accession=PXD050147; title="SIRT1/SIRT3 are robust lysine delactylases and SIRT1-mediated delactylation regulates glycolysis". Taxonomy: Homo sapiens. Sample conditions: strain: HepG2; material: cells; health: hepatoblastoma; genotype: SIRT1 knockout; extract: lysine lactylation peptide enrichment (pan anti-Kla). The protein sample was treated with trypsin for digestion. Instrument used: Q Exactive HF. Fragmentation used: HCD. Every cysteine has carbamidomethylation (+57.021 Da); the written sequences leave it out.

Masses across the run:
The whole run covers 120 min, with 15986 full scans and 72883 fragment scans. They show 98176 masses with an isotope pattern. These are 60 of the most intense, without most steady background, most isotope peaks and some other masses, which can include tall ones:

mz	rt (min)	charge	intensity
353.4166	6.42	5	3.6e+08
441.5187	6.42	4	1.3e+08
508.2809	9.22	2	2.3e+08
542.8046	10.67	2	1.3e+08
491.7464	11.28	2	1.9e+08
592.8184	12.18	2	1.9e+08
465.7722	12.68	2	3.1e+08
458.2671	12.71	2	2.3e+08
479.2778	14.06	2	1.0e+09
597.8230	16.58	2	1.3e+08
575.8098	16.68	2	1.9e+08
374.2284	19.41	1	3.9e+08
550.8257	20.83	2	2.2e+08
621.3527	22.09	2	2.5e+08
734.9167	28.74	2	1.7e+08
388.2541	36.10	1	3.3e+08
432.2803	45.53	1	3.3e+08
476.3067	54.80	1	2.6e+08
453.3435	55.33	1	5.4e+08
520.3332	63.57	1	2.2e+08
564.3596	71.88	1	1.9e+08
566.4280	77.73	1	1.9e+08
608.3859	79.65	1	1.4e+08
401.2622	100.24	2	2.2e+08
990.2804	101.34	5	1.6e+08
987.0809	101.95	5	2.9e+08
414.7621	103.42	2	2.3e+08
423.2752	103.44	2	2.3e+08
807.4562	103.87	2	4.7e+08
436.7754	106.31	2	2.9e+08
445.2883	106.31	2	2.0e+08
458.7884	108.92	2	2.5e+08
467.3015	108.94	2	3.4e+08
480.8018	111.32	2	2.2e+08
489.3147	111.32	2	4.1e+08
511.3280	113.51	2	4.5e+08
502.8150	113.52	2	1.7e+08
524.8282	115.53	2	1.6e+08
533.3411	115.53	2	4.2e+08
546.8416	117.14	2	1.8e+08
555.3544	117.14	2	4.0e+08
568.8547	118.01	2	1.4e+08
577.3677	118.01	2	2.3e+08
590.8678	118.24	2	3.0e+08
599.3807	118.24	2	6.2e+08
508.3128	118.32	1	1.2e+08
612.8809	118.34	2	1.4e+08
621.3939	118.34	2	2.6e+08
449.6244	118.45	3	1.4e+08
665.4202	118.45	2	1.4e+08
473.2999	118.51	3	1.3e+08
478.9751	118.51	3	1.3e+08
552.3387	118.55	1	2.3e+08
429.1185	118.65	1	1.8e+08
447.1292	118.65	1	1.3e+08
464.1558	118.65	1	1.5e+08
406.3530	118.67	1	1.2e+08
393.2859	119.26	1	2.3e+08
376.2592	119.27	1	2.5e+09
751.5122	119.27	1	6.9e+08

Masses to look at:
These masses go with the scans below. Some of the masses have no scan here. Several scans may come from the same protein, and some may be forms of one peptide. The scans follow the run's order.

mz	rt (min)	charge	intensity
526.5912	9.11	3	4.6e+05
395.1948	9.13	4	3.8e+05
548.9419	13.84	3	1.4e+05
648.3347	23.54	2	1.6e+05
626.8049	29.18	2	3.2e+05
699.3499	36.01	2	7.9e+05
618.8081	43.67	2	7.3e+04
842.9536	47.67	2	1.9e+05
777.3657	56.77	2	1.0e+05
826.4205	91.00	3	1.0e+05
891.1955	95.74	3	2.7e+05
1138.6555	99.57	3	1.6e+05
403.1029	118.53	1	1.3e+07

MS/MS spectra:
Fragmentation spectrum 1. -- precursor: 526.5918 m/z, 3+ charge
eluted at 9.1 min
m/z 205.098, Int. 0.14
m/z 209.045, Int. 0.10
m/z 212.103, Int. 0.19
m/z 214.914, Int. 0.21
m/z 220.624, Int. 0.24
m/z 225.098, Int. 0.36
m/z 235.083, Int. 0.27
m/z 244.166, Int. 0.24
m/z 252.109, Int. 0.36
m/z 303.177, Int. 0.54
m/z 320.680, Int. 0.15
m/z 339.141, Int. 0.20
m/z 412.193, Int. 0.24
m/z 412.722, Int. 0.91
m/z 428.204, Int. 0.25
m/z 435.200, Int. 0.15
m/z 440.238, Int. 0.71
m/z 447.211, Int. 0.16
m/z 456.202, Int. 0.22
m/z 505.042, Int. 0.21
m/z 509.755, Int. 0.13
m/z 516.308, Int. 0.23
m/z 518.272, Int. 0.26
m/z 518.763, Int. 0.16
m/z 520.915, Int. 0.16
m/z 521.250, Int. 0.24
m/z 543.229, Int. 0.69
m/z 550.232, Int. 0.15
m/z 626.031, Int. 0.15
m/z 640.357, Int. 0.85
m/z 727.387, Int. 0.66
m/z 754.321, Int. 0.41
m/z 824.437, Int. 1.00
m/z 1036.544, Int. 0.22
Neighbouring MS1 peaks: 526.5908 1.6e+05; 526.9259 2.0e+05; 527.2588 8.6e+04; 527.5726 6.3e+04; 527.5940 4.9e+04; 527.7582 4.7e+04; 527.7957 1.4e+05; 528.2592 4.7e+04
Likeliest peptide: GFNHSPNPSK(lac)HQR, 90%
Fragment ions:
m/z 205.098, Int. 0.14 (b2)
m/z 209.045, Int. 0.10 (n/a)
m/z 212.103, Int. 0.19 (int PN)
m/z 214.914, Int. 0.21 (n/a)
m/z 220.624, Int. 0.24 (y3^2)
m/z 225.098, Int. 0.36 (int HS)
m/z 235.083, Int. 0.27 (n/a)
m/z 244.166, Int. 0.24 (n/a)
m/z 252.109, Int. 0.36 (int NH)
m/z 303.177, Int. 0.54 (y2)
m/z 320.680, Int. 0.15 (y4^2)
m/z 339.141, Int. 0.20 (int NHS)
m/z 412.193, Int. 0.24 (n/a)
m/z 412.722, Int. 0.91 (y6^2)
m/z 428.204, Int. 0.25 (a4)
m/z 435.200, Int. 0.15 (n/a)
m/z 440.238, Int. 0.71 (y3)
m/z 447.211, Int. 0.16 (n/a)
m/z 456.202, Int. 0.22 (b4)
m/z 505.042, Int. 0.21 (n/a)
m/z 509.755, Int. 0.13 (y8-NH3^2)
m/z 516.308, Int. 0.23 (n/a)
m/z 518.272, Int. 0.26 (y8^2)
m/z 518.763, Int. 0.16 (n/a)
m/z 520.915, Int. 0.16 (p-NH3^3)
m/z 521.250, Int. 0.24 (p-NH3^3 iso1)
m/z 543.229, Int. 0.69 (b5)
m/z 550.232, Int. 0.15 (n/a)
m/z 626.031, Int. 0.15 (n/a)
m/z 640.357, Int. 0.85 (y4)
m/z 727.387, Int. 0.66 (y5)
m/z 754.321, Int. 0.41 (b7)
m/z 824.437, Int. 1.00 (y6)
m/z 1036.544, Int. 0.22 (n/a)

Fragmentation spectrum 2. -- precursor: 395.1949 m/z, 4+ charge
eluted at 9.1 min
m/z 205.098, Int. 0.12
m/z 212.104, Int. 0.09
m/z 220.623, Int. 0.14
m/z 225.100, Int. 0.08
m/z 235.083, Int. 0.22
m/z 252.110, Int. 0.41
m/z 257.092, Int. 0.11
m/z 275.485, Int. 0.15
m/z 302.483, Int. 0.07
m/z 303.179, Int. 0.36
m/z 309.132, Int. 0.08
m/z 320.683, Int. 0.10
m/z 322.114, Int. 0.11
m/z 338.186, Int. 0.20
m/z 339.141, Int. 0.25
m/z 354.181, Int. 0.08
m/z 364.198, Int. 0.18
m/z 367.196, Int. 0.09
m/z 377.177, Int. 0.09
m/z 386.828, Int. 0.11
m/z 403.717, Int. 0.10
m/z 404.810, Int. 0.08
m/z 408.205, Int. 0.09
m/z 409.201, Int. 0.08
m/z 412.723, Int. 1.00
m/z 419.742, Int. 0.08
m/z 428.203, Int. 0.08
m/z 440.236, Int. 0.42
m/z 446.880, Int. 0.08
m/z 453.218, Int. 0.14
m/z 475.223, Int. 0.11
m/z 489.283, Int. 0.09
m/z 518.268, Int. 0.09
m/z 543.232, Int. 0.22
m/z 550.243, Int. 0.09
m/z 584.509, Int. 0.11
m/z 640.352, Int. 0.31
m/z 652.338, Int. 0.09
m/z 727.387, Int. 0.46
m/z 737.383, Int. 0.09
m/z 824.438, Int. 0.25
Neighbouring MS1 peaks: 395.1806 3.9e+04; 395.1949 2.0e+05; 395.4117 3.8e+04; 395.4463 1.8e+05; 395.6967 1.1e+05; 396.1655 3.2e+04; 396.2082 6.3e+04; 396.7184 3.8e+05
Same neutral mass as scan 1, in a different charge state and at about the same time. The peaks in common include that scan's y3, y3^2, y4, y4^2, y5, y6, y6^2 and y8^2.
Likeliest peptide: GFNHSPNPSK(lac)HQR, 90%
Fragment ions:
m/z 205.098, Int. 0.12 (b2)
m/z 212.104, Int. 0.09 (int PN)
m/z 220.623, Int. 0.14 (y3^2)
m/z 225.100, Int. 0.08 (int HS)
m/z 235.083, Int. 0.22 (n/a)
m/z 252.110, Int. 0.41 (int NH)
m/z 257.092, Int. 0.11 (n/a)
m/z 275.485, Int. 0.15 (y6^3)
m/z 302.483, Int. 0.07 (n/a)
m/z 303.179, Int. 0.36 (y2)
m/z 309.132, Int. 0.08 (n/a)
m/z 320.683, Int. 0.10 (y4^2)
m/z 322.114, Int. 0.11 (n/a)
m/z 338.186, Int. 0.20 (n/a)
m/z 339.141, Int. 0.25 (int NHS)
m/z 354.181, Int. 0.08 (n/a)
m/z 364.198, Int. 0.18 (y5^2)
m/z 367.196, Int. 0.09 (n/a)
m/z 377.177, Int. 0.09 (n/a)
m/z 386.828, Int. 0.11 (n/a)
m/z 403.717, Int. 0.10 (y6-H2O^2)
m/z 404.810, Int. 0.08 (n/a)
m/z 408.205, Int. 0.09 (n/a)
m/z 409.201, Int. 0.08 (n/a)
m/z 412.723, Int. 1.00 (y6^2)
m/z 419.742, Int. 0.08 (n/a)
m/z 428.203, Int. 0.08 (n/a)
m/z 440.236, Int. 0.42 (y3)
m/z 446.880, Int. 0.08 (n/a)
m/z 453.218, Int. 0.14 (n/a)
m/z 475.223, Int. 0.11 (n/a)
m/z 489.283, Int. 0.09 (n/a)
m/z 518.268, Int. 0.09 (y8^2)
m/z 543.232, Int. 0.22 (b5)
m/z 550.243, Int. 0.09 (n/a)
m/z 584.509, Int. 0.11 (n/a)
m/z 640.352, Int. 0.31 (y4)
m/z 652.338, Int. 0.09 (n/a)
m/z 727.387, Int. 0.46 (y5)
m/z 737.383, Int. 0.09 (n/a)
m/z 824.438, Int. 0.25 (y6)

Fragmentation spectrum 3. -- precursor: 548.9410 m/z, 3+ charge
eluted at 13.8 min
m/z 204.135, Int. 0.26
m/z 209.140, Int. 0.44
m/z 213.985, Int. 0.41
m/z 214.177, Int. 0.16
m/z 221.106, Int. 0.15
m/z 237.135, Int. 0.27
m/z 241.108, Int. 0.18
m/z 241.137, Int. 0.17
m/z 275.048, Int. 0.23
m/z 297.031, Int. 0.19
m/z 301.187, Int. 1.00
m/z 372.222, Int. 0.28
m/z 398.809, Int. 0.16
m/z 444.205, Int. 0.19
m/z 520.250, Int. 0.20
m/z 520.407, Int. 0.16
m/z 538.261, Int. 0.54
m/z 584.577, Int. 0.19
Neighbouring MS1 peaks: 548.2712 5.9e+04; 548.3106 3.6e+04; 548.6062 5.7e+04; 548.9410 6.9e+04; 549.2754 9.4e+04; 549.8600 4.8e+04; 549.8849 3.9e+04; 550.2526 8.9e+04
Likeliest peptide: HVATEYQENK(lac)APGK via the M+1 peak, 40%
Fragment ions:
m/z 204.135, Int. 0.26 (y2)
m/z 209.140, Int. 0.44 (a2)
m/z 213.985, Int. 0.41 (n/a)
m/z 214.177, Int. 0.16 (n/a)
m/z 221.106, Int. 0.15 (n/a)
m/z 237.135, Int. 0.27 (b2)
m/z 241.108, Int. 0.18 (n/a)
m/z 241.137, Int. 0.17 (n/a)
m/z 275.048, Int. 0.23 (n/a)
m/z 297.031, Int. 0.19 (n/a)
m/z 301.187, Int. 1.00 (y3)
m/z 372.222, Int. 0.28 (y4)
m/z 398.809, Int. 0.16 (n/a)
m/z 444.205, Int. 0.19 (n/a)
m/z 520.250, Int. 0.20 (b5-H2O)
m/z 520.407, Int. 0.16 (n/a)
m/z 538.261, Int. 0.54 (b5)
m/z 584.577, Int. 0.19 (n/a)

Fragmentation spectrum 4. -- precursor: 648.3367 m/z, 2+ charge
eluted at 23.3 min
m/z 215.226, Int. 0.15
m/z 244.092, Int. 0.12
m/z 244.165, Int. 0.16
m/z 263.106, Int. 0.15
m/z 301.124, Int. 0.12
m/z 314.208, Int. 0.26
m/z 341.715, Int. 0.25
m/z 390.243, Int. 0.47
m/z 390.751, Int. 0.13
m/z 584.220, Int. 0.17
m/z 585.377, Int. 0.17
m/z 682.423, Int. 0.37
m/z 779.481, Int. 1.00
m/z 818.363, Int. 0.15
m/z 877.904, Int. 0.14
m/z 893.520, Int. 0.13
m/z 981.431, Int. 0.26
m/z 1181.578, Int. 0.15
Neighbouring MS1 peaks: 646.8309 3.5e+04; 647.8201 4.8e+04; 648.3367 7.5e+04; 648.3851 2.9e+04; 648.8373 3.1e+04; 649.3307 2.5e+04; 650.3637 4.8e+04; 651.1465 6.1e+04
Likeliest peptide: ESGENPPPK(lac)LR, 40%
Fragment ions:
m/z 215.226, Int. 0.15 (n/a)
m/z 244.092, Int. 0.12 (int EN)
m/z 244.165, Int. 0.16 (n/a)
m/z 263.106, Int. 0.15 (n/a)
m/z 301.124, Int. 0.12 (n/a)
m/z 314.208, Int. 0.26 (int K(lac)L)
m/z 341.715, Int. 0.25 (y5^2)
m/z 390.243, Int. 0.47 (y6^2)
m/z 390.751, Int. 0.13 (n/a)
m/z 584.220, Int. 0.17 (n/a)
m/z 585.377, Int. 0.17 (y4)
m/z 682.423, Int. 0.37 (y5)
m/z 779.481, Int. 1.00 (y6)
m/z 818.363, Int. 0.15 (n/a)
m/z 877.904, Int. 0.14 (n/a)
m/z 893.520, Int. 0.13 (y7)
m/z 981.431, Int. 0.26 (n/a)
m/z 1181.578, Int. 0.15 (n/a)

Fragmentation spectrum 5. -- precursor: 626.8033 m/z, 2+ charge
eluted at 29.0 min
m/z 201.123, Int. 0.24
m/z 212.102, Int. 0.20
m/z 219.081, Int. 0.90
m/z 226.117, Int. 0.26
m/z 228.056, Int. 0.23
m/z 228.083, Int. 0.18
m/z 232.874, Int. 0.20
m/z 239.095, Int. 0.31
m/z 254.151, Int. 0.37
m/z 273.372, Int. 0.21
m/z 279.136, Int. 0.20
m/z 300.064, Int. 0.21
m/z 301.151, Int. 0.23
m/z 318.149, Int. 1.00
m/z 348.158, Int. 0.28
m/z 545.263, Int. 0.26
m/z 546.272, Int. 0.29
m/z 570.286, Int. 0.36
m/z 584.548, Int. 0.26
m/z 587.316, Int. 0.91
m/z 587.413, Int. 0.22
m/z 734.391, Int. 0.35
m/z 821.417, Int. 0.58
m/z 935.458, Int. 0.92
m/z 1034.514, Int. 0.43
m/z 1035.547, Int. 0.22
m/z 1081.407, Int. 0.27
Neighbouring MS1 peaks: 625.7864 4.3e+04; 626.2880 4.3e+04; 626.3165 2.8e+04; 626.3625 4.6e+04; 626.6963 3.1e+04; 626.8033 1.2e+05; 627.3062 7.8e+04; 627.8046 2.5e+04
Likeliest peptide: M(ox)AVNSFPK(lac)DR, 75%
Fragment ions:
m/z 201.123, Int. 0.24 (n/a)
m/z 212.102, Int. 0.20 (n/a)
m/z 219.081, Int. 0.90 (b2)
m/z 226.117, Int. 0.26 (n/a)
m/z 228.056, Int. 0.23 (n/a)
m/z 228.083, Int. 0.18 (n/a)
m/z 232.874, Int. 0.20 (n/a)
m/z 239.095, Int. 0.31 (n/a)
m/z 254.151, Int. 0.37 (b3-CH4SO)
m/z 273.372, Int. 0.21 (n/a)
m/z 279.136, Int. 0.20 (n/a)
m/z 300.064, Int. 0.21 (n/a)
m/z 301.151, Int. 0.23 (int VNS)
m/z 318.149, Int. 1.00 (b3)
m/z 348.158, Int. 0.28 (n/a)
m/z 545.263, Int. 0.26 (n/a)
m/z 546.272, Int. 0.29 (n/a)
m/z 570.286, Int. 0.36 (y4-NH3)
m/z 584.548, Int. 0.26 (n/a)
m/z 587.316, Int. 0.91 (y4)
m/z 587.413, Int. 0.22 (n/a)
m/z 734.391, Int. 0.35 (y5)
m/z 821.417, Int. 0.58 (y6)
m/z 935.458, Int. 0.92 (y7)
m/z 1034.514, Int. 0.43 (n/a)
m/z 1035.547, Int. 0.22 (n/a)
m/z 1081.407, Int. 0.27 (n/a)

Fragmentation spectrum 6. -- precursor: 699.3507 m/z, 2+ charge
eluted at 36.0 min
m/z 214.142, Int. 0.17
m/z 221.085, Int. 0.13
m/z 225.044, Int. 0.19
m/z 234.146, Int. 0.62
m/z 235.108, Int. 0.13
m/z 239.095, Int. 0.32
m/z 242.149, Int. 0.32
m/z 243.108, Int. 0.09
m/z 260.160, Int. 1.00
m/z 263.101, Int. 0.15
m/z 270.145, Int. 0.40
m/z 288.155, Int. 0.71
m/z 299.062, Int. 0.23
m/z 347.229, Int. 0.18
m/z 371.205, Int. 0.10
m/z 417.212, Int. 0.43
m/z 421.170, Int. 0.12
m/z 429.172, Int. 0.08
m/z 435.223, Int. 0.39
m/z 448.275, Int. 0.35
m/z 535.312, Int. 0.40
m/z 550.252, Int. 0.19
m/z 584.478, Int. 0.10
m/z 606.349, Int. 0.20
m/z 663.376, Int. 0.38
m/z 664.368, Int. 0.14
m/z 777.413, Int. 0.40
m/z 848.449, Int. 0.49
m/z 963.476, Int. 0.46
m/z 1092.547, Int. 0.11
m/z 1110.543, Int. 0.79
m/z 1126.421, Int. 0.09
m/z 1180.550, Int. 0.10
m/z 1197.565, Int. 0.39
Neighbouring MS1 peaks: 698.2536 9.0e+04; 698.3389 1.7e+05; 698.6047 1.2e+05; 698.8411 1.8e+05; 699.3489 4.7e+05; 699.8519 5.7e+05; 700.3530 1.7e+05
Likeliest peptide: K(lac)SFDANGASTLSK, 75%
Fragment ions:
m/z 214.142, Int. 0.17 (n/a)
m/z 221.085, Int. 0.13 (n/a)
m/z 225.044, Int. 0.19 (n/a)
m/z 234.146, Int. 0.62 (y2)
m/z 235.108, Int. 0.13 (int SF)
m/z 239.095, Int. 0.32 (n/a)
m/z 242.149, Int. 0.32 (n/a)
m/z 243.108, Int. 0.09 (int ANG)
m/z 260.160, Int. 1.00 (a2)
m/z 263.101, Int. 0.15 (int FD)
m/z 270.145, Int. 0.40 (b2-H2O)
m/z 288.155, Int. 0.71 (b2)
m/z 299.062, Int. 0.23 (n/a)
m/z 347.229, Int. 0.18 (y3)
m/z 371.205, Int. 0.10 (n/a)
m/z 417.212, Int. 0.43 (b3-H2O)
m/z 421.170, Int. 0.12 (int SFDA)
m/z 429.172, Int. 0.08 (n/a)
m/z 435.223, Int. 0.39 (b3)
m/z 448.275, Int. 0.35 (y4)
m/z 535.312, Int. 0.40 (y5)
m/z 550.252, Int. 0.19 (b4)
m/z 584.478, Int. 0.10 (n/a)
m/z 606.349, Int. 0.20 (y6)
m/z 663.376, Int. 0.38 (y7)
m/z 664.368, Int. 0.14 (n/a)
m/z 777.413, Int. 0.40 (y8)
m/z 848.449, Int. 0.49 (y9)
m/z 963.476, Int. 0.46 (y10)
m/z 1092.547, Int. 0.11 (y11-H2O)
m/z 1110.543, Int. 0.79 (y11)
m/z 1126.421, Int. 0.09 (n/a)
m/z 1180.550, Int. 0.10 (y12-NH3)
m/z 1197.565, Int. 0.39 (y12)

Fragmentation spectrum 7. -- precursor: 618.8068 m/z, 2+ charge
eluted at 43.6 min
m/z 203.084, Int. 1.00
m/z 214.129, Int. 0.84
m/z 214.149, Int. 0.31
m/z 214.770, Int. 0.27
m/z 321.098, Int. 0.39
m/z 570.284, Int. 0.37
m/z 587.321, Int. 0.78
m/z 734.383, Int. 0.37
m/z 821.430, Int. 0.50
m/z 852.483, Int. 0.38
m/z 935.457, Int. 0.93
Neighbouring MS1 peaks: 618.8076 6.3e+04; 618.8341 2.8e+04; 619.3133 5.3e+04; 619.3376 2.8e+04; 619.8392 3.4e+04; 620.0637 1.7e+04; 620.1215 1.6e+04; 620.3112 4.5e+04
Likeliest peptide: MAVNSFPK(lac)DR, 75%
Fragment ions:
m/z 203.084, Int. 1.00 (b2)
m/z 214.129, Int. 0.84 (n/a)
m/z 214.149, Int. 0.31 (n/a)
m/z 214.770, Int. 0.27 (n/a)
m/z 321.098, Int. 0.39 (n/a)
m/z 570.284, Int. 0.37 (y4-NH3)
m/z 587.321, Int. 0.78 (y4)
m/z 734.383, Int. 0.37 (y5)
m/z 821.430, Int. 0.50 (n/a)
m/z 852.483, Int. 0.38 (n/a)
m/z 935.457, Int. 0.93 (y7)

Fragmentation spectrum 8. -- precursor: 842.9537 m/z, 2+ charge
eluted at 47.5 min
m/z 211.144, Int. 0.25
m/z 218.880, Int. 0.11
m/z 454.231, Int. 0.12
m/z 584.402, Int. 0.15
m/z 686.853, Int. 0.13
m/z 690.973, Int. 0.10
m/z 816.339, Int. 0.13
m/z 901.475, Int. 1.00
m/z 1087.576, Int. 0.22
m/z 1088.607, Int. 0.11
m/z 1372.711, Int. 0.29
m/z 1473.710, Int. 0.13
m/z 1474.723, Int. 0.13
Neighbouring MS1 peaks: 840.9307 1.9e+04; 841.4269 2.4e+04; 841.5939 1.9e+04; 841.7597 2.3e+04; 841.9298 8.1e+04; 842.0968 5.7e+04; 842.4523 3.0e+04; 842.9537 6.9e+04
Likeliest peptide: LPTPTSSVPAQK(lac)TER via the M+1 peak, 40%
Fragment ions:
m/z 211.144, Int. 0.25 (b2)
m/z 218.880, Int. 0.11 (n/a)
m/z 454.231, Int. 0.12 (n/a)
m/z 584.402, Int. 0.15 (n/a)
m/z 686.853, Int. 0.13 (y12^2)
m/z 690.973, Int. 0.10 (n/a)
m/z 816.339, Int. 0.13 (n/a)
m/z 901.475, Int. 1.00 (y7)
m/z 1087.576, Int. 0.22 (y9)
m/z 1088.607, Int. 0.11 (n/a)
m/z 1372.711, Int. 0.29 (y12)
m/z 1473.710, Int. 0.13 (n/a)
m/z 1474.723, Int. 0.13 (n/a)

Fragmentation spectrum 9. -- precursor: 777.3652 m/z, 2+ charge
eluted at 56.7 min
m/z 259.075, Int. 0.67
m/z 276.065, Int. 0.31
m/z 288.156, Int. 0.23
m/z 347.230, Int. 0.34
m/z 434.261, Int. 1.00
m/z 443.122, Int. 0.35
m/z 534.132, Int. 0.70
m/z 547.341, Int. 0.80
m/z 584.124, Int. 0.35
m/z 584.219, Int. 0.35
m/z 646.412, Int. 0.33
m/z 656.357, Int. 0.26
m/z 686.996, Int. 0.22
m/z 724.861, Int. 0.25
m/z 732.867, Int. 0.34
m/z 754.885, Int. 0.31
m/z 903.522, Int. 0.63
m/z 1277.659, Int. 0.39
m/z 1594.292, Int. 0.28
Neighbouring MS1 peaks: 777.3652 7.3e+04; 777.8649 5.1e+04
Likeliest peptide: EM(ox)CDVEQVLSK(lac)K, 70%
Fragment ions:
m/z 259.075, Int. 0.67 (b2-H2O)
m/z 276.065, Int. 0.31 (int CD)
m/z 288.156, Int. 0.23 (int SK(lac))
m/z 347.230, Int. 0.34 (y2)
m/z 434.261, Int. 1.00 (y3)
m/z 443.122, Int. 0.35 (n/a)
m/z 534.132, Int. 0.70 (b4-H2O)
m/z 547.341, Int. 0.80 (y4)
m/z 584.124, Int. 0.35 (n/a)
m/z 584.219, Int. 0.35 (n/a)
m/z 646.412, Int. 0.33 (y5)
m/z 656.357, Int. 0.26 (n/a)
m/z 686.996, Int. 0.22 (n/a)
m/z 724.861, Int. 0.25 (n/a)
m/z 732.867, Int. 0.34 (n/a)
m/z 754.885, Int. 0.31 (n/a)
m/z 903.522, Int. 0.63 (y7)
m/z 1277.659, Int. 0.39 (y10)
m/z 1594.292, Int. 0.28 (n/a)

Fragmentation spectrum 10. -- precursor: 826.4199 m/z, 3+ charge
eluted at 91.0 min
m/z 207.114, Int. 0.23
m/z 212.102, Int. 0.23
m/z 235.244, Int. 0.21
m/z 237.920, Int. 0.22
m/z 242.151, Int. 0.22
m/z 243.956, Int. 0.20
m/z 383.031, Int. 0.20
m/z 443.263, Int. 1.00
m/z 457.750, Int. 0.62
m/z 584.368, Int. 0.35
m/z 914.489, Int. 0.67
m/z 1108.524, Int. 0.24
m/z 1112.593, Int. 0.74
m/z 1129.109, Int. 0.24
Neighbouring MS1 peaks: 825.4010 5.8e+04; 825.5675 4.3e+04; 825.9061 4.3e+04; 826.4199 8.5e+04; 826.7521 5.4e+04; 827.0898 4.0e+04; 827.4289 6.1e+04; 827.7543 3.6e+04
Likeliest peptide: SFDAN(deam)GASTLSK(lac)LPTPTSSVPAQK, 40%
Fragment ions:
m/z 207.114, Int. 0.23 (a2)
m/z 212.102, Int. 0.23 (n/a)
m/z 235.244, Int. 0.21 (n/a)
m/z 237.920, Int. 0.22 (n/a)
m/z 242.151, Int. 0.22 (n/a)
m/z 243.956, Int. 0.20 (n/a)
m/z 383.031, Int. 0.20 (n/a)
m/z 443.263, Int. 1.00 (y4)
m/z 457.750, Int. 0.62 (y9^2)
m/z 584.368, Int. 0.35 (n/a)
m/z 914.489, Int. 0.67 (y9)
m/z 1108.524, Int. 0.24 (n/a)
m/z 1112.593, Int. 0.74 (y11)
m/z 1129.109, Int. 0.24 (n/a)

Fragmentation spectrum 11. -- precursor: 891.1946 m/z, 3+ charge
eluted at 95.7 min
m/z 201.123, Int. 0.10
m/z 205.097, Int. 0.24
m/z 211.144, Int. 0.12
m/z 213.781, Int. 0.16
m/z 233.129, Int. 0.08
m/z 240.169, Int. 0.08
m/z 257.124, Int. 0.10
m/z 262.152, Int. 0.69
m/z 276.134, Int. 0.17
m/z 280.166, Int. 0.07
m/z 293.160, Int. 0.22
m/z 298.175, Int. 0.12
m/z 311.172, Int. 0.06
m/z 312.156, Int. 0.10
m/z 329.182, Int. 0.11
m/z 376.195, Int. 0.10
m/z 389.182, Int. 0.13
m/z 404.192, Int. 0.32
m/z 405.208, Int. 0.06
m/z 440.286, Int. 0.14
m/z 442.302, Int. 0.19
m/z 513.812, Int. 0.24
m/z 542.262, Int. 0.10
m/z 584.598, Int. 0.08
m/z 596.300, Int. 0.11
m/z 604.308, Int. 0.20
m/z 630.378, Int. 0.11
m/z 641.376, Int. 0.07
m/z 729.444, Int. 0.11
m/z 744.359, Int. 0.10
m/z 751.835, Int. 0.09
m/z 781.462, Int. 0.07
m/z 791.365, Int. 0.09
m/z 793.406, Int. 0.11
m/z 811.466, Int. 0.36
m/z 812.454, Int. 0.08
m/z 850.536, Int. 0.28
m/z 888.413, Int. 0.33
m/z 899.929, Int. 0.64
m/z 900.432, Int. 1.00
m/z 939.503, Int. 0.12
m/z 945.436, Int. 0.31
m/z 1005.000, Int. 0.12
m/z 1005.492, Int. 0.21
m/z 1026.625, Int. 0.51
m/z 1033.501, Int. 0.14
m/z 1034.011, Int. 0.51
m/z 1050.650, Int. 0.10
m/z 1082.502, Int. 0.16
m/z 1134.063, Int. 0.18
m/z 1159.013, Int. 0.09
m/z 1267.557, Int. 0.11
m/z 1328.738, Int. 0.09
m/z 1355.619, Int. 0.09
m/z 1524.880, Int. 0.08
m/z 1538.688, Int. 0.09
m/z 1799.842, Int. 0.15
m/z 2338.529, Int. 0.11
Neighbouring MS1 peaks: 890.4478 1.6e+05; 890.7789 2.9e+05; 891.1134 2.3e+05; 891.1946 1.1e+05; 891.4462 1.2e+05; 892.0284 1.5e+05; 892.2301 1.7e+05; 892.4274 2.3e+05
Likeliest peptide: TVPIKPLISTPPVSSQPK(lac)VSTPVVK, 40%
Fragment ions:
m/z 201.123, Int. 0.10 (b2)
m/z 205.097, Int. 0.24 (n/a)
m/z 211.144, Int. 0.12 (n/a)
m/z 213.781, Int. 0.16 (n/a)
m/z 233.129, Int. 0.08 (n/a)
m/z 240.169, Int. 0.08 (n/a)
m/z 257.124, Int. 0.10 (n/a)
m/z 262.152, Int. 0.69 (n/a)
m/z 276.134, Int. 0.17 (n/a)
m/z 280.166, Int. 0.07 (b3-H2O)
m/z 293.160, Int. 0.22 (n/a)
m/z 298.175, Int. 0.12 (b3)
m/z 311.172, Int. 0.06 (n/a)
m/z 312.156, Int. 0.10 (n/a)
m/z 329.182, Int. 0.11 (n/a)
m/z 376.195, Int. 0.10 (n/a)
m/z 389.182, Int. 0.13 (n/a)
m/z 404.192, Int. 0.32 (n/a)
m/z 405.208, Int. 0.06 (n/a)
m/z 440.286, Int. 0.14 (n/a)
m/z 442.302, Int. 0.19 (y4)
m/z 513.812, Int. 0.24 (y9^2)
m/z 542.262, Int. 0.10 (n/a)
m/z 584.598, Int. 0.08 (n/a)
m/z 596.300, Int. 0.11 (n/a)
m/z 604.308, Int. 0.20 (n/a)
m/z 630.378, Int. 0.11 (y6)
m/z 641.376, Int. 0.07 (n/a)
m/z 729.444, Int. 0.11 (y7)
m/z 744.359, Int. 0.10 (n/a)
m/z 751.835, Int. 0.09 (n/a)
m/z 781.462, Int. 0.07 (n/a)
m/z 791.365, Int. 0.09 (n/a)
m/z 793.406, Int. 0.11 (n/a)
m/z 811.466, Int. 0.36 (y15^2)
m/z 812.454, Int. 0.08 (n/a)
m/z 850.536, Int. 0.28 (n/a)
m/z 888.413, Int. 0.33 (n/a)
m/z 899.929, Int. 0.64 (n/a)
m/z 900.432, Int. 1.00 (n/a)
m/z 939.503, Int. 0.12 (n/a)
m/z 945.436, Int. 0.31 (n/a)
m/z 1005.000, Int. 0.12 (n/a)
m/z 1005.492, Int. 0.21 (n/a)
m/z 1026.625, Int. 0.51 (y9)
m/z 1033.501, Int. 0.14 (n/a)
m/z 1034.011, Int. 0.51 (n/a)
m/z 1050.650, Int. 0.10 (b10)
m/z 1082.502, Int. 0.16 (n/a)
m/z 1134.063, Int. 0.18 (n/a)
m/z 1159.013, Int. 0.09 (n/a)
m/z 1267.557, Int. 0.11 (n/a)
m/z 1328.738, Int. 0.09 (y12)
m/z 1355.619, Int. 0.09 (n/a)
m/z 1524.880, Int. 0.08 (y14)
m/z 1538.688, Int. 0.09 (n/a)
m/z 1799.842, Int. 0.15 (n/a)
m/z 2338.529, Int. 0.11 (n/a)

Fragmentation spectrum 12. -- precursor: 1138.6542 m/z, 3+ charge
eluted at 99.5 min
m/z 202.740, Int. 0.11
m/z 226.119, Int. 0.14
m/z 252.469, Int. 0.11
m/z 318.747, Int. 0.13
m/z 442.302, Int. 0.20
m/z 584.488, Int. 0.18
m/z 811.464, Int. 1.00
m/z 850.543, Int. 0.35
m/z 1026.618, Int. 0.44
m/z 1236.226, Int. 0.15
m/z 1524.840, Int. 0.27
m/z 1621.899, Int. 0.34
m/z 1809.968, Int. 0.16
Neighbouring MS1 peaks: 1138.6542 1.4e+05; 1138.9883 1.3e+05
Likeliest peptide: ISTPQTNTVPIKPLISTPPVSSQPK(lac)VSTPVVK via the M+1 peak, 40%
Fragment ions:
m/z 202.740, Int. 0.11 (n/a)
m/z 226.119, Int. 0.14 (int PQ)
m/z 252.469, Int. 0.11 (n/a)
m/z 318.747, Int. 0.13 (n/a)
m/z 442.302, Int. 0.20 (y4)
m/z 584.488, Int. 0.18 (n/a)
m/z 811.464, Int. 1.00 (y15^2)
m/z 850.543, Int. 0.35 (n/a)
m/z 1026.618, Int. 0.44 (y9)
m/z 1236.226, Int. 0.15 (y23^2)
m/z 1524.840, Int. 0.27 (y14)
m/z 1621.899, Int. 0.34 (y15)
m/z 1809.968, Int. 0.16 (y17)

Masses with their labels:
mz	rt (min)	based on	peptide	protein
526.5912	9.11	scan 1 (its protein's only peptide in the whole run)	GFNHSPNPSK(lac)HQR	ZNF195 (rests on one peptide)
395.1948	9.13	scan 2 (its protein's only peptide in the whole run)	GFNHSPNPSK(lac)HQR	ZNF195 (rests on one peptide)
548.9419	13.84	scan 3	HVATEYQENK(lac)APGK via the M+1 peak (only a guess)	KIF4A, if the peptide is right
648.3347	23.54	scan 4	ESGENPPPK(lac)LR (only a guess)	KIF4A, if the peptide is right
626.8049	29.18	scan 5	M(ox)AVNSFPK(lac)DR (uncertain)	WAC, if the peptide is right
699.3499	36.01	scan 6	K(lac)SFDANGASTLSK (uncertain)	WAC, if the peptide is right
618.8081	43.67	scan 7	MAVNSFPK(lac)DR (uncertain)	WAC, if the peptide is right
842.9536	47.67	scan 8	LPTPTSSVPAQK(lac)TER via the M+1 peak (only a guess)	WAC, if the peptide is right
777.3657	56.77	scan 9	EM(ox)CDVEQVLSK(lac)K (uncertain)	KIF4A, if the peptide is right
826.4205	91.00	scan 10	SFDAN(deam)GASTLSK(lac)LPTPTSSVPAQK (only a guess)	WAC, if the peptide is right
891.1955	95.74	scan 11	TVPIKPLISTPPVSSQPK(lac)VSTPVVK (only a guess)	WAC, if the peptide is right
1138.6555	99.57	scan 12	ISTPQTNTVPIKPLISTPPVSSQPK(lac)VSTPVVK via the M+1 peak (only a guess)	WAC, if the peptide is right
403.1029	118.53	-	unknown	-